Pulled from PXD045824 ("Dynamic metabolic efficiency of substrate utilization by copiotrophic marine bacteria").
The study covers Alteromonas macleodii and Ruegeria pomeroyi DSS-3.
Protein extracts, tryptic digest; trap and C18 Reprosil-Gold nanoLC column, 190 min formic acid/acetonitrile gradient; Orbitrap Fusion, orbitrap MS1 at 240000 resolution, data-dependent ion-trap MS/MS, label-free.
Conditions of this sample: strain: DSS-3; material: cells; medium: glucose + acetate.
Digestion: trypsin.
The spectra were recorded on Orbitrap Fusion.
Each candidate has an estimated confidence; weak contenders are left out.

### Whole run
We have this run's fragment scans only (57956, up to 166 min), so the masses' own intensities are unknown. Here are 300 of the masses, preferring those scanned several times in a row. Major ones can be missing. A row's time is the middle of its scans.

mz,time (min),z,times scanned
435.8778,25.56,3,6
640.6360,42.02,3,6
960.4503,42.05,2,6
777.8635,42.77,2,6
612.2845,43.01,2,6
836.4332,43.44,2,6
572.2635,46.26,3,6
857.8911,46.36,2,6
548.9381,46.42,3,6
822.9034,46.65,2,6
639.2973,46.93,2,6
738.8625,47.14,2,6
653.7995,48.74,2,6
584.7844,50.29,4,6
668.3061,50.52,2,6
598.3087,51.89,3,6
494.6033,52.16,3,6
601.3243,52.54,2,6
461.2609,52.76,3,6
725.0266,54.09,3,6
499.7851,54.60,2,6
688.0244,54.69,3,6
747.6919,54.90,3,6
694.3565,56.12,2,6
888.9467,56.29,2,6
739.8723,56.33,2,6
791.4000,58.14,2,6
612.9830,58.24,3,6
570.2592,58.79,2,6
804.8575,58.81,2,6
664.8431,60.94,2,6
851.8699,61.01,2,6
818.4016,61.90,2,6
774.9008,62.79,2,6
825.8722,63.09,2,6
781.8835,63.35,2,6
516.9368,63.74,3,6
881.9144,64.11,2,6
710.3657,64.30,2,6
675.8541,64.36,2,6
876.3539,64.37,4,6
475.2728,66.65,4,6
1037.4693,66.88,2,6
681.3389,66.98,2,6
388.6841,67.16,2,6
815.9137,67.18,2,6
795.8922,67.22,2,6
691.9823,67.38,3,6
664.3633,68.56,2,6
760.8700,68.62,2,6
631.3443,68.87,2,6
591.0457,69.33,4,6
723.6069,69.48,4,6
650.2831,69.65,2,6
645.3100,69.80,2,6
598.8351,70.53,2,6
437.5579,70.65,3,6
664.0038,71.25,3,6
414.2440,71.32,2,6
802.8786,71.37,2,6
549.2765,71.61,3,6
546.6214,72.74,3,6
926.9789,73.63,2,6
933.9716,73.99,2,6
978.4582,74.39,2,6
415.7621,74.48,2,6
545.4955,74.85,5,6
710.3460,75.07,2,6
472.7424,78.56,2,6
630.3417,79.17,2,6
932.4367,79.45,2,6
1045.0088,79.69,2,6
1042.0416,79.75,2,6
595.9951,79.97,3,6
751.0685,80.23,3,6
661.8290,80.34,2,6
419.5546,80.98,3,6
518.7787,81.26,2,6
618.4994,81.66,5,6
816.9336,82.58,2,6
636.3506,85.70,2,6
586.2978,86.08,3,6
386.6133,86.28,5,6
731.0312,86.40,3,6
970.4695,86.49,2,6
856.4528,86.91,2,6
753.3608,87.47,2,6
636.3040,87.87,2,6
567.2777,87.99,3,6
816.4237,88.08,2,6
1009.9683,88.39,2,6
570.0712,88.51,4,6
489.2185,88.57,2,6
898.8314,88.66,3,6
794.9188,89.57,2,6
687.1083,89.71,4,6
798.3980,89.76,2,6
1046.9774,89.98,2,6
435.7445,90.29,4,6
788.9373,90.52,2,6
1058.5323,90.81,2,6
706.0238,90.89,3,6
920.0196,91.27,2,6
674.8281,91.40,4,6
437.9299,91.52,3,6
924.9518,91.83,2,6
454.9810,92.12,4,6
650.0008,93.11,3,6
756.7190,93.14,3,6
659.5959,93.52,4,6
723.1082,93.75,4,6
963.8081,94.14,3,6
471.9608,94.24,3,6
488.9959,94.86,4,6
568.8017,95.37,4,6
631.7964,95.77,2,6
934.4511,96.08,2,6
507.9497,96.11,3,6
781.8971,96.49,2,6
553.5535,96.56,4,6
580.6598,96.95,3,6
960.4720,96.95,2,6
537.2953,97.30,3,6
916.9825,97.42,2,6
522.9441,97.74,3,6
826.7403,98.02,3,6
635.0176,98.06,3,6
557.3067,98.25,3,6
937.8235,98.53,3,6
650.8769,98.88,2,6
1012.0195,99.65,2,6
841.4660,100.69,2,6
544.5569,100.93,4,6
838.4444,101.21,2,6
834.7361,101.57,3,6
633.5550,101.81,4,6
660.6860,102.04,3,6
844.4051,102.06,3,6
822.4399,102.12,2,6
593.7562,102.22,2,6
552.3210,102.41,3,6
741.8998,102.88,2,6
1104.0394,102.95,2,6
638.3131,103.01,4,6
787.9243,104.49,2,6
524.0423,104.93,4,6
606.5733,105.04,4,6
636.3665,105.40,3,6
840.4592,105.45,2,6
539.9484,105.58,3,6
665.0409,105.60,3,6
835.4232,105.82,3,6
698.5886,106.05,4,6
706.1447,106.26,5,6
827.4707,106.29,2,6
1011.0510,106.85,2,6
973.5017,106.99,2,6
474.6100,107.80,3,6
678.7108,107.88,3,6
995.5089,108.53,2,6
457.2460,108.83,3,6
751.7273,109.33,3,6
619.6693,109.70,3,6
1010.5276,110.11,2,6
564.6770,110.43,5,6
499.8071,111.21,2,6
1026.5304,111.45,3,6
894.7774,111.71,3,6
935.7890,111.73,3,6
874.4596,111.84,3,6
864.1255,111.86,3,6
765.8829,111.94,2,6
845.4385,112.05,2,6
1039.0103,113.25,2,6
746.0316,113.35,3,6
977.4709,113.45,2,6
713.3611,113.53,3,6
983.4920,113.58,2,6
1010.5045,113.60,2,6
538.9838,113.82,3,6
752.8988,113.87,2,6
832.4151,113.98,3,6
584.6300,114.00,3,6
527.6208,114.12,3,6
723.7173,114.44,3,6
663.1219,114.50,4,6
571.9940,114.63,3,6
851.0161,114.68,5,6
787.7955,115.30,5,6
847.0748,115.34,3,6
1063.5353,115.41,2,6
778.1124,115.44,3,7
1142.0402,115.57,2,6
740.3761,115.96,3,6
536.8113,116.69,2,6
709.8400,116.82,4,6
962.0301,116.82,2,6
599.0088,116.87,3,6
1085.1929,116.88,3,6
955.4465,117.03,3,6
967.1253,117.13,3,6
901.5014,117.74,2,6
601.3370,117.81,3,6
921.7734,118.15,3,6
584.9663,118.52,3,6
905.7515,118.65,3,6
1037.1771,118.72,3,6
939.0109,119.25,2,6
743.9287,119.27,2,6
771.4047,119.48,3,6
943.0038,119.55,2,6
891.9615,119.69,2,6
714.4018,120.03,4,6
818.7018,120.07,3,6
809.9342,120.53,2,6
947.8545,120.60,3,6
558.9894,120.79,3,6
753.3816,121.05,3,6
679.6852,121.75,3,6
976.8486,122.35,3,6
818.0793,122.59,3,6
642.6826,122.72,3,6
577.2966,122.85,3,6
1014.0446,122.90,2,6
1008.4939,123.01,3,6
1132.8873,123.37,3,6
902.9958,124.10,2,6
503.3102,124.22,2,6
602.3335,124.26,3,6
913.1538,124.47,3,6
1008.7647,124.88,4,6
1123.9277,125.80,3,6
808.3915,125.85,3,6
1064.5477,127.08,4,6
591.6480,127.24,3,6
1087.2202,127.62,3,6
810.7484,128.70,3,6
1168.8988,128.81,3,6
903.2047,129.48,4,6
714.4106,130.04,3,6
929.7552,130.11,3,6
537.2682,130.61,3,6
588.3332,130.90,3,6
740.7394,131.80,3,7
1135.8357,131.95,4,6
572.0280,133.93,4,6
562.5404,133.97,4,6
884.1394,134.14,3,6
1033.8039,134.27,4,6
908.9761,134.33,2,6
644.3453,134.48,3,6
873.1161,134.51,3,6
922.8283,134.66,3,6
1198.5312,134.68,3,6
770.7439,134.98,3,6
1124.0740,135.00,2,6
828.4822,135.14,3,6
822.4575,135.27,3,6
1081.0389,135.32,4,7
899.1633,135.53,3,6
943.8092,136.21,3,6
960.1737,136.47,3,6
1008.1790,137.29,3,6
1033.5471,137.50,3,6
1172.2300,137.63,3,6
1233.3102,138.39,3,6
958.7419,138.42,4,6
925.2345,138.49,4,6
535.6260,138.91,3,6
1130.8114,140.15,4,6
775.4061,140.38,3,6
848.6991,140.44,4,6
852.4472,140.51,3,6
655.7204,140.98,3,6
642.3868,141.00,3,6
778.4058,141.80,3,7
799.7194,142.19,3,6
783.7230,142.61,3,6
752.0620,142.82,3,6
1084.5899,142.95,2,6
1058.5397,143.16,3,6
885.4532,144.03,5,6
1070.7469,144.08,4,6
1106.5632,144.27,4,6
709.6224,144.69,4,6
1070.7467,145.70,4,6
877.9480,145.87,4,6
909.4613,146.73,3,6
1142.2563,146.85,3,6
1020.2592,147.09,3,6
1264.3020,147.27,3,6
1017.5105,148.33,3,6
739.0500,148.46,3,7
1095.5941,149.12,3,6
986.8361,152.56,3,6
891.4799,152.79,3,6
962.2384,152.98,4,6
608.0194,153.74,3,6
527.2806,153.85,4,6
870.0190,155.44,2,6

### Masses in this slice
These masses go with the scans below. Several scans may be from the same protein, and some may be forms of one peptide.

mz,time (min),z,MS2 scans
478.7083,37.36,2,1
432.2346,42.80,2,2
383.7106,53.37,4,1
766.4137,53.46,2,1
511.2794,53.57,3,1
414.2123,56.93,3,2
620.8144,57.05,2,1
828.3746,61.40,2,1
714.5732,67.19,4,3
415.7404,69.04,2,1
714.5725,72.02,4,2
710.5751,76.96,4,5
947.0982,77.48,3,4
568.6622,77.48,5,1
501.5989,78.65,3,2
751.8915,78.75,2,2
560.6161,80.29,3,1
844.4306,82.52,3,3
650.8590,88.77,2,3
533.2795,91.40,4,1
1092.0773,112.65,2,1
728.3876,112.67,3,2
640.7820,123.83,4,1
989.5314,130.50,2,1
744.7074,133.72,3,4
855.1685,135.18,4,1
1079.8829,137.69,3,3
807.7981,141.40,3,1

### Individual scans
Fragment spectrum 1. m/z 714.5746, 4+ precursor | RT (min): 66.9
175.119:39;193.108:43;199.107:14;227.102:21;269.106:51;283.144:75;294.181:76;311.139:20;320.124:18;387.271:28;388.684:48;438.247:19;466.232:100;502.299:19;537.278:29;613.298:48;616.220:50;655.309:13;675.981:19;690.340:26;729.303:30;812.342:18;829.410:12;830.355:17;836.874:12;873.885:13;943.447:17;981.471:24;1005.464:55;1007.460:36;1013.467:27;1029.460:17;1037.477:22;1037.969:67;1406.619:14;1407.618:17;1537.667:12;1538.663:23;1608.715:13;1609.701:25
Best match: HMMTDLTPEKDGQINHNM(+15.99)EDDVIR
Match probability: 90%
Fragment annotation:
y1: 175.12
b2: 269.11
y3: 387.27
y4: 502.30
b5: 616.22
y17+++: 675.98
b6: 729.30
b7-H2O: 812.34
y7-CH4SO: 829.41
b7: 830.36
y8-CH4SO: 943.45
y17-CH4SO++: 981.47
y17++: 1013.47

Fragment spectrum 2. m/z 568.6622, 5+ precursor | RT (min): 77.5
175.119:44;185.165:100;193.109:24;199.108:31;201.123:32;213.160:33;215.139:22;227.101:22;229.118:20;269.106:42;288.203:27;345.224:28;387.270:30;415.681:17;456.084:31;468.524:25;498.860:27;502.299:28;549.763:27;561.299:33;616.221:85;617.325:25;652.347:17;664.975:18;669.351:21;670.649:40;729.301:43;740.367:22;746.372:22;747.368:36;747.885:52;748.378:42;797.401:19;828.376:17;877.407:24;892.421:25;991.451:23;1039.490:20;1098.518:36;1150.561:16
Relative to scan 1, this peptide measures about 15.99 Da lighter. Recurring here: that scan's b2, b5, b6, y1, y3 and y4. Shifted by that mass, divided by the ion's charge: scan 1's y17+++ to 670.65.
Best match: HMMTDLTPEKDGQINHNMEDDVIR
Match probability: 99%
Fragment annotation:
y1: 175.12
b2: 269.11
y2: 288.20
y3: 387.27
b7++: 415.68
y4: 502.30
b5: 616.22
y5: 617.33
y17+++: 670.65
b6: 729.30
y6: 746.37
y14++: 828.38
y7: 877.41
y15++: 892.42
y8: 991.45

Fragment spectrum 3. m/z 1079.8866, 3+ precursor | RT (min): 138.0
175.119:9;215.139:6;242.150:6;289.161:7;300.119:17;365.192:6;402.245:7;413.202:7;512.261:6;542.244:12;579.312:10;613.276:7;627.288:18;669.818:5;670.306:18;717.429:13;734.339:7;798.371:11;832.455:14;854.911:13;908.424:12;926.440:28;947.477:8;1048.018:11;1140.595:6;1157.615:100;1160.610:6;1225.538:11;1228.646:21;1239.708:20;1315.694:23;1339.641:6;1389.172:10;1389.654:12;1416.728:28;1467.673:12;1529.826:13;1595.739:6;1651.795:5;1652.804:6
Best match: AGVHFDPTTPSDLEQLLTSAPLDDTTLLNR
Match probability: 90%
Fragment annotation:
y1: 175.12
LT internal: 215.14
QL internal: 242.15
y2: 289.16
PSD internal: 300.12
b4: 365.19
y3: 402.25
b8++: 413.20
b5: 512.26
PSDLE internal: 542.24
y10++: 579.31
b12++: 613.28
b6: 627.29
b13++: 669.82
PSDLEQ internal: 670.31
y6: 717.43
b14++: 734.34
b15++: 798.37
y7: 832.46
b16++: 854.91
b9-H2O: 908.42
b9: 926.44
y8: 947.48
y10-NH3: 1140.60
y10: 1157.62
b12: 1225.54
y11: 1228.65
y12: 1315.69
y13: 1416.73
b14: 1467.67
y14: 1529.83
b15: 1595.74

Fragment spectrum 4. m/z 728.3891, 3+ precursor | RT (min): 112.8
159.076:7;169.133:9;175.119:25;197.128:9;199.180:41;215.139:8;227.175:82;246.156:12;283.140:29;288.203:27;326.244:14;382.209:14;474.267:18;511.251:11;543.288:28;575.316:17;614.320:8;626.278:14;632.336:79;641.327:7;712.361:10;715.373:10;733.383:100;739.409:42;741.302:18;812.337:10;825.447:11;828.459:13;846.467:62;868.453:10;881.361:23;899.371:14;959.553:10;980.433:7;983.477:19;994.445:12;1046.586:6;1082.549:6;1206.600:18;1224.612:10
Best match: ILVPGQVEDDASILTGTGEIR
Match probability: 99%
Fragment annotation:
AS internal: 159.08
VP-CO internal: 169.13
y1: 175.12
VP internal: 197.13
a2: 199.18
LT internal: 215.14
b2: 227.18
PGQ internal: 283.14
y2: 288.20
b3: 326.24
VPGQ internal: 382.21
y4: 474.27
PGQVE internal: 511.25
y5: 575.32
y6-H2O: 614.32
PGQVED internal: 626.28
y6: 632.34
y7-H2O: 715.37
y7: 733.38
y8-H2O: 828.46
y8: 846.47
y9: 959.55
y10: 1046.59
b12-H2O: 1206.60
b12: 1224.61
Likely also present: AAAGGEAIALLYVDEPVPAEAR (3+), giving y2 246.16, y5 543.29, b8 641.33, b9 712.36, y7 739.41, b10 825.45, y8 868.45, y9 983.48, y10 1082.55

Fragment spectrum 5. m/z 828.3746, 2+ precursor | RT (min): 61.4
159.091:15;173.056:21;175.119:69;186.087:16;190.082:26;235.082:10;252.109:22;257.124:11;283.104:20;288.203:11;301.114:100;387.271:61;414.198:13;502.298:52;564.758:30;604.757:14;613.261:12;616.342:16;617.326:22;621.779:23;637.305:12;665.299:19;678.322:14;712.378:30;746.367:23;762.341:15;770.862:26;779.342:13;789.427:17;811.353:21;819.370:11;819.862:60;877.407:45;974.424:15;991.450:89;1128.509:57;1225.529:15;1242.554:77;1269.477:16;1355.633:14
Compared with scan 2, this peptide measures about 1183.54 Da lighter. Shared peaks include scan 2's y1, y2, y3, y4, y5, y6, y7 and y8.
Best match: DGQINHNMEDDVIR
Match probability: 99%
Fragment annotation:
b2: 173.06
y1: 175.12
GQ internal: 186.09
NH internal: 252.11
b3-H2O: 283.10
y2: 288.20
b3: 301.11
y3: 387.27
b4: 414.20
y4: 502.30
y9++: 564.76
y10-NH3++: 613.26
y5: 617.33
y10++: 621.78
a6: 637.31
b6: 665.30
y11++: 678.32
y6: 746.37
y13++: 770.86
b7: 779.34
p-H2O++: 819.37
p-NH3++: 819.86
y7: 877.41
y8-NH3: 974.42
y8: 991.45
y9: 1128.51
y10-NH3: 1225.53
y10: 1242.55
b11: 1269.48
y11: 1355.63

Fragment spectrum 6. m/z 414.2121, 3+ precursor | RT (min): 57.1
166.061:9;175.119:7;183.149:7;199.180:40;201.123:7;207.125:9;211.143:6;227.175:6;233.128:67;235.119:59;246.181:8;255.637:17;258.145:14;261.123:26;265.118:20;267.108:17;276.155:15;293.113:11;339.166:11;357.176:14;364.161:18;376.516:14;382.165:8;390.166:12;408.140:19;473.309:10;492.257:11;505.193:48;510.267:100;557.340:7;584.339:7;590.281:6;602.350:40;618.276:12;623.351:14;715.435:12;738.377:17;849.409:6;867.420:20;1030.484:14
Best match: IPYEDIPHEK
Match probability: 99%
Fragment annotation:
a2: 183.15
b2: 211.14
y4++: 255.64
y2-H2O: 258.15
y2: 276.16
PHE internal: 364.16
y9+++: 376.52
PYE internal: 390.17
YED internal: 408.14
y4-H2O: 492.26
PYED internal: 505.19
y4: 510.27
a5: 590.28
b5: 618.28
y5: 623.35
y6: 738.38
y7-H2O: 849.41
y7: 867.42
y8: 1030.48

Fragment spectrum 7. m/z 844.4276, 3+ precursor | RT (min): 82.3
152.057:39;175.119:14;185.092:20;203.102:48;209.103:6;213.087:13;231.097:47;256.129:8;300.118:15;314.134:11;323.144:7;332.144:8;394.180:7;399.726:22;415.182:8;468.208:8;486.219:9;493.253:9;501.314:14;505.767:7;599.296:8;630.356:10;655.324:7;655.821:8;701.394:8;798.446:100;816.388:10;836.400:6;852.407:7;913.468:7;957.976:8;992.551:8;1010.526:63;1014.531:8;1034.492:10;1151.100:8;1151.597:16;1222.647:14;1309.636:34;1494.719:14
Best match: TETTALIVAHGQPSDPDPAEAALAR
Match probability: 99%
Fragment annotation:
y1: 175.12
PS internal: 185.09
a2: 203.10
AH internal: 209.10
b2-H2O: 213.09
b2: 231.10
PSD internal: 300.12
b3-H2O: 314.13
HGQ internal: 323.14
b3: 332.14
AHGQ internal: 394.18
y8++: 399.73
b4-H2O: 415.18
b5-H2O: 486.22
y5: 501.31
y10++: 505.77
b6-H2O: 599.30
y6: 630.36
y13++: 655.32
y13++ 13C: 655.82
y7: 701.39
y8: 798.45
y16++: 816.39
y9: 913.47
y19++: 957.98
y10: 1010.53
y20++: 1014.53
y23++: 1151.10
y23++ 13C: 1151.60
b12: 1222.65
y13: 1309.64
y15: 1494.72

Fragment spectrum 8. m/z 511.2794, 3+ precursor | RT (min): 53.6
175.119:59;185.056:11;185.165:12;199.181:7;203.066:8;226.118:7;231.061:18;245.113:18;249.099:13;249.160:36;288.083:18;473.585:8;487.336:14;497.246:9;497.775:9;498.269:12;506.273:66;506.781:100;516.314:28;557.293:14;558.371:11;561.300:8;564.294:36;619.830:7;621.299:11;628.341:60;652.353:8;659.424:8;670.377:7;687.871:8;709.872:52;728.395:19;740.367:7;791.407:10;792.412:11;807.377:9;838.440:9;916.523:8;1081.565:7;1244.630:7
Best match: IYKDQRPDLLDR
Match probability: 99%
Fragment annotation:
y1: 175.12
a2: 249.16
y11+++: 473.59
DQRP internal: 497.25
y8-H2O++: 497.78
y8-NH3++: 498.27
y8++: 506.78
y4: 516.31
y9++: 564.29
y10-NH3++: 619.83
y10++: 628.34
y11++: 709.87
y6: 728.40

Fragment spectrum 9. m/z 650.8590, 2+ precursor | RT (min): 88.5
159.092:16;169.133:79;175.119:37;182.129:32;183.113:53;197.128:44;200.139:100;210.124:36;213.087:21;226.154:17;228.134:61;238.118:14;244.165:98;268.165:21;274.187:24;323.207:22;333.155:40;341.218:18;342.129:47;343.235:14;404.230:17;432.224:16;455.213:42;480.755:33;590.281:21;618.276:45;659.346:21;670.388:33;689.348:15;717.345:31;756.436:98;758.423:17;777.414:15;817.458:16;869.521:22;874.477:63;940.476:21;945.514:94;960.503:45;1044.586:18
Best match: QVLPDELYVPK
Match probability: 99%
Fragment annotation:
a2: 200.14
b2-H2O: 210.12
y2-H2O: 226.15
b2: 228.13
y2: 244.17
b3-H2O: 323.21
b3: 341.22
PDE internal: 342.13
y3: 343.24
y7++: 432.22
LPDE internal: 455.21
y8++: 480.76
PDELY internal: 618.28
PDELYV internal: 717.35
b7-H2O: 777.41
b8-H2O: 940.48
y8: 960.50
Likely also present: GTPVAGFGPLVER (2+), giving y1 175.12, y6 670.39, y7 817.46, y8 874.48, y9 945.51, y10 1044.59

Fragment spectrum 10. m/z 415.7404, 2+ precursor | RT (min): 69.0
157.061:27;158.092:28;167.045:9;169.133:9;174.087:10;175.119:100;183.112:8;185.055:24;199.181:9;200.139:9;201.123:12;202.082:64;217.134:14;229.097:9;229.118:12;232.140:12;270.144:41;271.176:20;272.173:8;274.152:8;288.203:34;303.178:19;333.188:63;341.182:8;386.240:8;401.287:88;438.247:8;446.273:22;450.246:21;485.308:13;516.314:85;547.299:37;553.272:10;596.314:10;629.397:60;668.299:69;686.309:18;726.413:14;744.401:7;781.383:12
Best match: SNLDLLR
Match probability: 99%
Fragment annotation:
y1-NH3: 158.09
a2: 174.09
y1: 175.12
b2-NH3: 185.06
LD-CO internal: 201.12
b2: 202.08
LD internal: 229.12
y2-NH3: 271.18
y2: 288.20
y3: 401.29
y4: 516.31
y5: 629.40
y6-NH3: 726.41

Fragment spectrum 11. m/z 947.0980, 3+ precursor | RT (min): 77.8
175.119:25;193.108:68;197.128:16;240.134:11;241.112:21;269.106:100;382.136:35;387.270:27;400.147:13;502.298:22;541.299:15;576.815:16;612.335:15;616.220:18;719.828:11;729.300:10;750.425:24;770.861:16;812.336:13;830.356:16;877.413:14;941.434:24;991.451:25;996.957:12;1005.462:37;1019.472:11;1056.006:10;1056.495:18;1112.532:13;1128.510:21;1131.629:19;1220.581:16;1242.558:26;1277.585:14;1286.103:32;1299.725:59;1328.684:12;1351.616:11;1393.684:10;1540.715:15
Same neutral mass as scan 2, in a different charge state and at about the same time. Shared peaks include that scan's b2, b5, b6, y1, y3, y4, y7 and y8.
Best match: HMMTDLTPEKDGQINHNMEDDVIR
Match probability: 99%
Fragment annotation:
y1: 175.12
a2: 241.11
b2: 269.11
b3-H2O: 382.14
y3: 387.27
b3: 400.15
y4: 502.30
b5: 616.22
b6: 729.30
y13++: 770.86
b7-H2O: 812.34
b7: 830.36
y7: 877.41
p-NH3+++: 941.43
y8: 991.45
y17-NH3++: 996.96
y17++: 1005.46
y18++: 1056.01
y19++: 1112.53
y9: 1128.51
y21++: 1220.58
y10: 1242.56
y22-NH3++: 1277.59
y22++: 1286.10
y23++: 1351.62
y13: 1540.72

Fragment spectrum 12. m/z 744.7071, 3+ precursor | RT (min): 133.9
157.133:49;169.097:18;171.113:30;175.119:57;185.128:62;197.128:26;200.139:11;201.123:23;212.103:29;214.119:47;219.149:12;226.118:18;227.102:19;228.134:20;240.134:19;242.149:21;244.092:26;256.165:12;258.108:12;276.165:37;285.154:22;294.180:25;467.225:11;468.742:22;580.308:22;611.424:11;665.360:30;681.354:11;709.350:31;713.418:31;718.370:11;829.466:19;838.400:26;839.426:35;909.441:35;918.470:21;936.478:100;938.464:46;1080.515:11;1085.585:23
Best match: no confident match

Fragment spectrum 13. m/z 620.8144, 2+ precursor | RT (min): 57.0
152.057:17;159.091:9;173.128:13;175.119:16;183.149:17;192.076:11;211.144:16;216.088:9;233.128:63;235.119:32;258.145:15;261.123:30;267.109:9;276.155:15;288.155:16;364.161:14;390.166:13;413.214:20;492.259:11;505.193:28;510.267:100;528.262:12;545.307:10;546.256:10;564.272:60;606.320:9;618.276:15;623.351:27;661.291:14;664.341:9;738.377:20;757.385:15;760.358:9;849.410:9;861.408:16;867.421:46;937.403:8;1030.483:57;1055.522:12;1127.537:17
Same neutral mass as scan 6, in a different charge state and at about the same time. The peaks in common include scan 6's b2, b5, y2, y4, y5, y6, y7 and y8.
Best match: IPYEDIPHEK
Match probability: 99%
Fragment annotation:
a2: 183.15
b2: 211.14
PY-CO internal: 233.13
PH internal: 235.12
y2-H2O: 258.15
PY internal: 261.12
HE internal: 267.11
y2: 276.16
PHE internal: 364.16
PYE internal: 390.17
y3: 413.21
y4-H2O: 492.26
PYED internal: 505.19
y4: 510.27
y9++: 564.27
y5-NH3: 606.32
b5: 618.28
y5: 623.35
y6: 738.38
y7-H2O: 849.41
y7: 867.42
y8: 1030.48
y9: 1127.54

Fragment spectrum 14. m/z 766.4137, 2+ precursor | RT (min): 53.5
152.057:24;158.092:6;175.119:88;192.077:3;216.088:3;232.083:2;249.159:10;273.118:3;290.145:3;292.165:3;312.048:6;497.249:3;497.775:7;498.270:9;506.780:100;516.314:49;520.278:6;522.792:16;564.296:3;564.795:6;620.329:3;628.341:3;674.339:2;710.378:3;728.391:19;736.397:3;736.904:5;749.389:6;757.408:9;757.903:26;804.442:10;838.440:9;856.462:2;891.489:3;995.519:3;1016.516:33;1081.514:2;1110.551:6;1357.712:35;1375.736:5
The same neutral mass as scan 8, in a different charge state and at about the same time. Shared peaks include scan 8's y1, y4, y6, y8++, y9++ and y10++.
Best match: IYKDQRPDLLDR
Match probability: 99%
Fragment annotation:
y1-NH3: 158.09
y1: 175.12
a2: 249.16
y2-NH3: 273.12
y2: 290.15
YK internal: 292.17
DQRP internal: 497.25
y8-H2O++: 497.78
y8-NH3++: 498.27
y8++: 506.78
y4: 516.31
b4: 520.28
y9++: 564.30
y10++: 628.34
y6-H2O: 710.38
y6: 728.39
p-H2O++: 757.41
p-NH3++: 757.90
b6: 804.44
y8-NH3: 995.52
b8: 1016.52
y9-NH3: 1110.55
b11: 1357.71

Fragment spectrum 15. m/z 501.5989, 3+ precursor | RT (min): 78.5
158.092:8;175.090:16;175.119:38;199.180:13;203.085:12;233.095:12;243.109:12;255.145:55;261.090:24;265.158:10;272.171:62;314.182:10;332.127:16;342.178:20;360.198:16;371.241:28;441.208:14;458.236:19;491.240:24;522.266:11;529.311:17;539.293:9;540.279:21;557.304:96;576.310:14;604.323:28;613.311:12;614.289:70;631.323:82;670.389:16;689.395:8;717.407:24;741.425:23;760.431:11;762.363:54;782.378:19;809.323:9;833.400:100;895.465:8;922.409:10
Best match: SKGANVIAMEMVPR
Match probability: 99%
Fragment annotation:
y1-NH3: 158.09
AM-CO internal: 175.09
y1: 175.12
AM internal: 203.09
ME-CO internal: 233.10
GAN internal: 243.11
b3-H2O: 255.15
ME internal: 261.09
y2: 272.17
AME internal: 332.13
GANV internal: 342.18
y3: 371.24
b5-NH3: 441.21
b5: 458.24
a6: 529.31
b6-H2O: 539.29
b6-NH3: 540.28
b6: 557.30
y5-H2O: 613.31
y5: 631.32
b7: 670.39
b8: 741.43
y6: 762.36
y7: 833.40
Likely also present: DRLDNPAILMGQR (3+), giving y3 360.20, y4 491.24, y5 604.32, b5 614.29, y6 717.41, b7 782.38, b8 895.47

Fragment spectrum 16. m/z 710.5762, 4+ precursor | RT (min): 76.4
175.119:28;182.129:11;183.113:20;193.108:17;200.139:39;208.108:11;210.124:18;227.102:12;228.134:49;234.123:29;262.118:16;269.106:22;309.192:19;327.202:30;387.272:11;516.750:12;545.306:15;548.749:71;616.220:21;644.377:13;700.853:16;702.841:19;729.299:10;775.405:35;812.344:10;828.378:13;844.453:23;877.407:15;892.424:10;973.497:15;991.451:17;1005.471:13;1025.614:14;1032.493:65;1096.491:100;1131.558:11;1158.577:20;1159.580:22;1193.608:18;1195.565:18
Same neutral mass as scan 2, at another charge. Shared peaks include scan 2's b5, b6, y1, y3, y7, y8, y14++ and y15++.
Best match: HMMTDLTPEKDGQINHNMEDDVIR
Match probability: 90%
Fragment annotation:
y1: 175.12
b2: 269.11
y3: 387.27
b5: 616.22
b6: 729.30
b7-H2O: 812.34
y14++: 828.38
y7: 877.41
y15++: 892.42
y8: 991.45
y17++: 1005.47
Likely also present: NFGQEAEVAEIGR (2+), giving b2 262.12, y5 545.31, y6 644.38, y8 844.45, y9 973.50, y11 1158.58

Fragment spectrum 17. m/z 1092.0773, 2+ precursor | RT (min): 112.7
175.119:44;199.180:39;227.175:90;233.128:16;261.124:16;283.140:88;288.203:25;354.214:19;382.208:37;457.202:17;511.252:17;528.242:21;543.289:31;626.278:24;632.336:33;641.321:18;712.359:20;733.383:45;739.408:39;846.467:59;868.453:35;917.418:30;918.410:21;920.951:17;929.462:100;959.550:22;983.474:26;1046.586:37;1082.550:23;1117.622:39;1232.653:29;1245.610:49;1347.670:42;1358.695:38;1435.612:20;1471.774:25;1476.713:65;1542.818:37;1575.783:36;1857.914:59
Same neutral mass as scan 4, at another charge and at about the same time. Recurring here: that scan's b2, y1, y2, y6, y7, y8, y9 and y10.
Best match: ILVPGQVEDDASILTGTGEIR
Match probability: 99%
Fragment annotation:
y1: 175.12
a2: 199.18
b2: 227.18
PGQ internal: 283.14
y2: 288.20
VPGQ internal: 382.21
PGQVE internal: 511.25
PGQVED internal: 626.28
y6: 632.34
y7: 733.38
y8: 846.47
y18-NH3++: 920.95
y18++: 929.46
y9: 959.55
y10: 1046.59
y11: 1117.62
y12: 1232.65
y13: 1347.67
y14: 1476.71
y15: 1575.78
y18: 1857.91

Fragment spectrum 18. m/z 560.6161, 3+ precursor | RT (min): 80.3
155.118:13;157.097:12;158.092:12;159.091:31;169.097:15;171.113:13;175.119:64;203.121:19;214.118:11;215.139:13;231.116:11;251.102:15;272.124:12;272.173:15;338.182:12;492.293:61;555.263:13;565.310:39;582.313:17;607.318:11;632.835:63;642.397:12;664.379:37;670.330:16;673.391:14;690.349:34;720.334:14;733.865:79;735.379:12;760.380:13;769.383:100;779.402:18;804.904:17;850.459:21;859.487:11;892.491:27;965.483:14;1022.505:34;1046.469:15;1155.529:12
Best match: AAASDTATRVEDGFLR
Match probability: 99%
Fragment annotation:
y1-NH3: 158.09
y1: 175.12
b3: 214.12
y4: 492.29
y10++: 582.31
y5: 607.32
y11++: 632.84
y12++: 690.35
y13++: 733.87
y14-H2O++: 760.38
y14++: 769.38
y15++: 804.90
Likely also present: VGDWVQVYR (2+), giving b2 157.10, b3 272.12, y2 338.18, y4 565.31, y5 664.38, y6 850.46, y7 965.48, y8 1022.51

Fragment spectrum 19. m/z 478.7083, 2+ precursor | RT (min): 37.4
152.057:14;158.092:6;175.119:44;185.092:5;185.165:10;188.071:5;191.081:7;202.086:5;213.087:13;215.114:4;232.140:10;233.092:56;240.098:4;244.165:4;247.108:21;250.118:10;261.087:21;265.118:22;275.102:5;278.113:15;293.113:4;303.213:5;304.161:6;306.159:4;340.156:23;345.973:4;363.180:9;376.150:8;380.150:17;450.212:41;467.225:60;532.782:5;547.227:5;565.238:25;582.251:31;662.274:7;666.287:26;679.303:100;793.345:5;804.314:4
Best match: YNPDYER
Match probability: 99%
Fragment annotation:
y1-NH3: 158.09
y1: 175.12
PD-CO internal: 185.09
PD internal: 213.09
a2: 250.12
b2-NH3: 261.09
b2: 278.11
y2: 304.16
y5++: 340.16
PDY internal: 376.15
y3: 467.23
y4: 582.25
y5-NH3: 662.27
y5: 679.30
y6: 793.35
Likely also present: EYTDSMGR (2+), giving y2 232.14, b2 293.11, y3 363.18, y4 450.21, y5 565.24, y6 666.29

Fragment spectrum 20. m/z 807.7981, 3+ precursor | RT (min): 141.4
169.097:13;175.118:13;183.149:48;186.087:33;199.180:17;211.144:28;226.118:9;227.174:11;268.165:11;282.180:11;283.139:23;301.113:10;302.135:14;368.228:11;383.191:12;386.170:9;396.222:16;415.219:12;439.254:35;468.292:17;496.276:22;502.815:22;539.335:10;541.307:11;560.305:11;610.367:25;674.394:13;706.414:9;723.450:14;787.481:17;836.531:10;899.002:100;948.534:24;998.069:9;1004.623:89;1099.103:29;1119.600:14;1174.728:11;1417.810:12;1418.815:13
Best match: ANPILDPLGIDQGLPALIAAHLAK
Match probability: 99%
Fragment annotation:
PA internal: 169.10
PI-CO internal: 183.15
b2: 186.09
IL-CO internal: 199.18
PI internal: 211.14
IL internal: 227.17
PLG internal: 268.17
LPA internal: 282.18
b3: 283.14
DQG internal: 301.11
a4: 368.23
DPLG internal: 383.19
b4: 396.22
PILD internal: 439.25
y4: 468.29
PLGID internal: 496.28
y10++: 502.82
y6: 610.37
y7: 723.45
y8: 836.53
y19-NH3++: 948.53
y10: 1004.62
b11: 1119.60
y12: 1174.73
y14: 1417.81
y14 13C: 1418.82

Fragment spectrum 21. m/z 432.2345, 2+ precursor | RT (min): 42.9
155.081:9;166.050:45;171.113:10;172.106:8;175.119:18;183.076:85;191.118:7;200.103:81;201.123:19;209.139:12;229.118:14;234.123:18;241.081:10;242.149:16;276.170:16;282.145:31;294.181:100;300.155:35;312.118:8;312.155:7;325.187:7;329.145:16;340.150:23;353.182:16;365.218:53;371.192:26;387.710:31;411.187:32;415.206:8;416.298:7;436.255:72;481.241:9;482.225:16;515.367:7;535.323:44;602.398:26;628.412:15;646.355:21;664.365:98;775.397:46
Best match: AQEVAAFK
Match probability: 99%
Fragment annotation:
VA internal: 171.11
a2: 172.11
b2-NH3: 183.08
b2: 200.10
EV-CO internal: 201.12
EV internal: 229.12
VAA internal: 242.15
y2-H2O: 276.17
EVA-H2O internal: 282.15
y2: 294.18
EVA internal: 300.16
b3-NH3: 312.12
b3: 329.15
y3: 365.22
EVAA internal: 371.19
y7-H2O++: 387.71
b4-NH3: 411.19
y4: 436.26
b5-H2O: 481.24
b5-NH3: 482.23
y5: 535.32
y6-H2O: 646.36
y6: 664.37
y7-NH3: 775.40

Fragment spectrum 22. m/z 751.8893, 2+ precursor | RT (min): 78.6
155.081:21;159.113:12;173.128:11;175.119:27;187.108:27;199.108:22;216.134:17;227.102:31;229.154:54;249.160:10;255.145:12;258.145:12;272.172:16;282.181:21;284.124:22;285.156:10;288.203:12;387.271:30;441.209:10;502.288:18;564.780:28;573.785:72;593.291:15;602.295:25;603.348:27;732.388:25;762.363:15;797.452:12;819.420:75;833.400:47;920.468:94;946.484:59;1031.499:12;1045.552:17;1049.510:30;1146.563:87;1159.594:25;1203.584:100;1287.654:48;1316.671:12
The same neutral mass as scan 15, at another charge and at about the same time. Recurring here: scan 15's y1, y2, y6 and y7.
Best match: SKGANVIAMEMVPR
Match probability: 90%
Fragment annotation:
y1: 175.12
b2-NH3: 199.11
b2: 216.13
b3-H2O: 255.15
y2: 272.17
ANV internal: 285.16
b5-NH3: 441.21
y6: 762.36
y7: 833.40
y8: 946.48
y9: 1045.55
y10: 1159.59
y12: 1287.65
Likely also present: VSLGPETSETDVLR (2+), giving b2 187.11, y2 288.20, y3 387.27, y5 603.35, y6 732.39, y7 819.42, y8 920.47, y9 1049.51, y10 1146.56, y11 1203.58, y12 1316.67

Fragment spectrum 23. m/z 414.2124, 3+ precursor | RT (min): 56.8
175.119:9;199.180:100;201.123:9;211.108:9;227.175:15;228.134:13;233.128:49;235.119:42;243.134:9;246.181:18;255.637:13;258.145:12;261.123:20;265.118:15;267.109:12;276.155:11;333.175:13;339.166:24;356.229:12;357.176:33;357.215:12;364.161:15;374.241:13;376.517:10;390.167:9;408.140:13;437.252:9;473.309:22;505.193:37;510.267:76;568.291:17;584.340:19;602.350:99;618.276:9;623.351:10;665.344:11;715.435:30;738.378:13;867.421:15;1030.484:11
Same precursor as scan 6 and at about the same time. Recurring here: scan 6's y2, y4, y4++, y5, y6, y7, y8 and y9+++.
Best match: IPYEDIPHEK
Match probability: 99%
Fragment annotation:
y4++: 255.64
y2-H2O: 258.15
y2: 276.16
y9+++: 376.52
y4: 510.27
b5: 618.28
y5: 623.35
y6: 738.38
y7: 867.42
y8: 1030.48

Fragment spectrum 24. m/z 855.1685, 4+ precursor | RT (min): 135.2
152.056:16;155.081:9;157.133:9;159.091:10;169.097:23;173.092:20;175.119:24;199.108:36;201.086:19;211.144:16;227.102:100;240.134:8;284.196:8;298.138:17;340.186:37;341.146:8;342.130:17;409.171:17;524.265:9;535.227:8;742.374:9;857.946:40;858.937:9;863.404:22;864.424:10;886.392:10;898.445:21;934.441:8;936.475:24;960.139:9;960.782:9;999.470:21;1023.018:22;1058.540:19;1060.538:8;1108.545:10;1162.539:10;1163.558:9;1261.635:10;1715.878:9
Best match: EAPELWTEDMVAAMKPGSVIVDLAAEKGGNC(+57.02)K via the M+1 peak
Match probability: 90%
Fragment annotation:
immonium W: 159.09
a2: 173.09
b2: 201.09
b3: 298.14
PEL internal: 340.19
b4-H2O: 409.17
y10++: 524.27
y5: 535.23
y17++: 857.95
y8: 863.40
y9: 934.44
y20++: 1023.02
y21++: 1058.54
y11: 1162.54
y12: 1261.64

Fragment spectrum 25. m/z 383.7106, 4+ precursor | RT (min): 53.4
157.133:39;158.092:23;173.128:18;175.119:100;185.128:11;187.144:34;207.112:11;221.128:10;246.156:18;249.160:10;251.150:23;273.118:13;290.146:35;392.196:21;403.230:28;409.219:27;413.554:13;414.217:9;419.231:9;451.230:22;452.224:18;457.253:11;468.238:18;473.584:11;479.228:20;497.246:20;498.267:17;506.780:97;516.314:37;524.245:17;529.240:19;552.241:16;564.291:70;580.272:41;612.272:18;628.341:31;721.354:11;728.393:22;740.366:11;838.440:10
The same neutral mass as scan 14, in a different charge state and at about the same time. Recurring here: scan 14's y1, y2, y4, y6, y8++, y9++ and y10++.
Best match: IYKDQRPDLLDR
Match probability: 99%
Fragment annotation:
y1-NH3: 158.09
y1: 175.12
a2: 249.16
y2-NH3: 273.12
y2: 290.15
y3: 403.23
y10+++: 419.23
y11+++: 473.58
DQRP internal: 497.25
y8-NH3++: 498.27
y8++: 506.78
y4: 516.31
y9++: 564.29
y10++: 628.34
y6: 728.39
Likely also present: IHYDVDYAR (3+), giving y2 246.16, b2 251.15, y3 409.22, b3 414.22, y4 524.25, b4 529.24

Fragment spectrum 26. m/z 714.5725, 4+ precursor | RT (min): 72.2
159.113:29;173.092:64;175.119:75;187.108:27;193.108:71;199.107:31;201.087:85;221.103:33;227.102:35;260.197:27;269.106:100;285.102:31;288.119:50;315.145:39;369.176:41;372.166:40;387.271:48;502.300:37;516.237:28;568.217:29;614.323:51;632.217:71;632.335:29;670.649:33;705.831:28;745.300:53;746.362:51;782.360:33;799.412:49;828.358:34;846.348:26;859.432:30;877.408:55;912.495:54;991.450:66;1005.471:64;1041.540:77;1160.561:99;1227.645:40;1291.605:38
The same precursor as scan 1, but 5 min later. A modification may sit on another residue here, which would move the fragments between the two sites. Recurring here: scan 1's b2, y1, y3 and y4.
Best match: HMM(+15.99)TDLTPEKDGQINHNMEDDVIR
Match probability: 55%
Alternative assignments: HM(+15.99)MTDLTPEKDGQINHNMEDDVIR, probability 30%
Fragment annotation (top candidate):
y1: 175.12
b2: 269.11
y3: 387.27
y4: 502.30
b5-CH4SO: 568.22
b5: 632.22
y17+++: 670.65
b6: 745.30
y6: 746.36
b7: 846.35
y7: 877.41
y8: 991.45
y17++: 1005.47

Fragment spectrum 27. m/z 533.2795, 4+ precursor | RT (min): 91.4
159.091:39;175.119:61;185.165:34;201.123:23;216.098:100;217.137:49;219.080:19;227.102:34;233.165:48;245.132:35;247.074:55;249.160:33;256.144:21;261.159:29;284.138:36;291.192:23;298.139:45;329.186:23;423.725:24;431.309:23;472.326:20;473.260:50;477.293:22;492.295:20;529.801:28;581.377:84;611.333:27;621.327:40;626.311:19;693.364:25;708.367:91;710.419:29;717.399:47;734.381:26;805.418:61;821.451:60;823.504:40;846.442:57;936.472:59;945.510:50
Best match: TNIPEAPWYIVEGNDKKR
Match probability: 99%
Fragment annotation:
immonium W: 159.09
y1: 175.12
b2: 216.10
PEA internal: 298.14
y7++: 423.73
y3: 431.31
y8++: 473.26
y9++: 529.80
y10++: 611.33
b6: 626.31
y6: 717.40
y7: 846.44
y8: 945.51
Likely also present: MDLSEAVFR (2+), giving b2 247.07, y4 492.30, y6 708.37, y7 821.45, y8 936.47

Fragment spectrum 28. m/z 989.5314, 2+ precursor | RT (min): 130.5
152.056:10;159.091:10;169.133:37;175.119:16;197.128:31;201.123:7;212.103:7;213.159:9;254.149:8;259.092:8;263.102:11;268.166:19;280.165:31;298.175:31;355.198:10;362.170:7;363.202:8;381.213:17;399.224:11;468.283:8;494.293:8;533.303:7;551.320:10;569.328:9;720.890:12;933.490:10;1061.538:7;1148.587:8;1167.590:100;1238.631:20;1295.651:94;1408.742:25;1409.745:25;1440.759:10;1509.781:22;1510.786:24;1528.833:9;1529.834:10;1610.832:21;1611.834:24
Best match: GLPVTTLGAPFYAGWGLTR via the M+1 peak
Match probability: 90%
Fragment annotation:
immonium W: 159.09
PV-CO internal: 169.13
y1: 175.12
PV internal: 197.13
VT internal: 201.12
b3: 268.17
PVT-H2O internal: 280.17
PVT internal: 298.18
PVTT internal: 399.22
b5: 468.28
b6-H2O: 551.32
b6: 569.33
y10: 1167.59
y11: 1238.63
y12: 1295.65
y13: 1408.74
y13 13C: 1409.75
y14: 1509.78
y14 13C: 1510.79
y15: 1610.83
y15 13C: 1611.83

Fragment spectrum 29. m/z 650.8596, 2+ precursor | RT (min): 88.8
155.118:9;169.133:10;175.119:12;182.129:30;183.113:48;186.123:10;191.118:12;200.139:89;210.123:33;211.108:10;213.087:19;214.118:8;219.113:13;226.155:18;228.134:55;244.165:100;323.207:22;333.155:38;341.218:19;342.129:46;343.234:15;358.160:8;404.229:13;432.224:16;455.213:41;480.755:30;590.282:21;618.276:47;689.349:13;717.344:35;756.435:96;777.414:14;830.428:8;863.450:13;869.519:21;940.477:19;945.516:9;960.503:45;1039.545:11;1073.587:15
The same precursor as scan 9 and at about the same time. Shared peaks include that scan's b2, b3, y2, y3, y7++, y8 and y8++.
Best match: QVLPDELYVPK
Match probability: 99%
Fragment annotation:
a2: 200.14
b2-H2O: 210.12
b2-NH3: 211.11
PD internal: 213.09
y2-H2O: 226.16
b2: 228.13
y2: 244.17
b3-H2O: 323.21
b3: 341.22
PDE internal: 342.13
y3: 343.23
DEL internal: 358.16
y7++: 432.22
LPDE internal: 455.21
y8++: 480.76
PDELY internal: 618.28
PDELYV internal: 717.34
b7-H2O: 777.41
y7: 863.45
b8-H2O: 940.48
y8: 960.50
b9-H2O: 1039.55
y9: 1073.59

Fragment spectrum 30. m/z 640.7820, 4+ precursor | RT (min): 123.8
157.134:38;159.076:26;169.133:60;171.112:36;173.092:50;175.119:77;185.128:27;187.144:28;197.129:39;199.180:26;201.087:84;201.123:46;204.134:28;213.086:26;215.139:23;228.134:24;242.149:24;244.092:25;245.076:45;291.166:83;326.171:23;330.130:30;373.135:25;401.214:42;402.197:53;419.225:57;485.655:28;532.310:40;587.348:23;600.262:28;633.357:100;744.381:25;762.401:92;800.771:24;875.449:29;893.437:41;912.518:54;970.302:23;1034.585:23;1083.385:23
Best match: no peptide assigned

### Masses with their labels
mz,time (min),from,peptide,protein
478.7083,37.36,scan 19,YNPDYER,SPO0224
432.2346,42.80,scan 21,AQEVAAFK,pntA
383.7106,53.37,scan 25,IYKDQRPDLLDR,SPO0224
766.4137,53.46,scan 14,IYKDQRPDLLDR,SPO0224
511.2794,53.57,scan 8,IYKDQRPDLLDR,SPO0224
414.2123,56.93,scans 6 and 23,IPYEDIPHEK,SPO0224
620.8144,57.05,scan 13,IPYEDIPHEK,SPO0224
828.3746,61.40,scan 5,DGQINHNMEDDVIR,pntA
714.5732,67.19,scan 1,HMMTDLTPEKDGQINHNM(+15.99)EDDVIR,pntA
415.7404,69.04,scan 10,SNLDLLR,kpsC
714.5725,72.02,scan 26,HMM(+15.99)TDLTPEKDGQINHNMEDDVIR (site uncertain),pntA
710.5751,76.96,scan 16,HMMTDLTPEKDGQINHNMEDDVIR,pntA
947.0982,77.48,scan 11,HMMTDLTPEKDGQINHNMEDDVIR,pntA
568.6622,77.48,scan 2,HMMTDLTPEKDGQINHNMEDDVIR,pntA
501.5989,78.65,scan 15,SKGANVIAMEMVPR,pntA
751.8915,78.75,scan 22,SKGANVIAMEMVPR,pntA
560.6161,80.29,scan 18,AAASDTATRVEDGFLR,kpsC
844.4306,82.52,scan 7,TETTALIVAHGQPSDPDPAEAALAR,Cobalamin biosynthesis protein CbiX (Q5LPV4)
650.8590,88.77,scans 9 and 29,QVLPDELYVPK,SPO0224
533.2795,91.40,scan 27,TNIPEAPWYIVEGNDKKR,SPO0224
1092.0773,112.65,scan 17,ILVPGQVEDDASILTGTGEIR,kpsC
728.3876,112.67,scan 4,ILVPGQVEDDASILTGTGEIR,kpsC
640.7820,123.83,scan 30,unlabelled,-
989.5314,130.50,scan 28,GLPVTTLGAPFYAGWGLTR via the M+1 peak,kpsC
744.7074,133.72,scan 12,unlabelled,-
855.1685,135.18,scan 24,EAPELWTEDMVAAMKPGSVIVDLAAEKGGNC(+57.02)K via the M+1 peak,pntA
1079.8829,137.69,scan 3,AGVHFDPTTPSDLEQLLTSAPLDDTTLLNR,kpsC
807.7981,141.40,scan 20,ANPILDPLGIDQGLPALIAAHLAK,Cobalamin biosynthesis protein CbiX (Q5LPV4)

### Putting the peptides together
- Scans 1, 2, 5, 11, 15, 16, 21, 22, 24 and 26: 5 peptides of NAD(P) transhydrogenase subunit alpha (pntA, Q5LPM8). These scans cover residues 109-122, 267-298, 338-361 and 401-408 of its 523 residues.
- Scans 3, 4, 10, 17, 18 and 28: 5 peptides of Capsular polysaccharide export protein KpsC (kpsC, Q5LSL2). These scans cover residues 103-132, 383-398, 477-504 and 572-590 of its 667 residues.
- Scans 6, 8, 9, 13, 14, 19, 23, 25, 27 and 29: 5 peptides of NDP-polyphosphate phosphotransferase 1 (SPO0224, Q5LX16). These scans cover residues 41-52, 239-256, 269-278 and 286-303 of its 305 residues.
- Scans 7 and 20: 2 peptides of Cobalamin biosynthesis protein CbiX (SPO2745, Q5LPV4). These scans cover residues 25-49 and 110-133 of its 255 residues.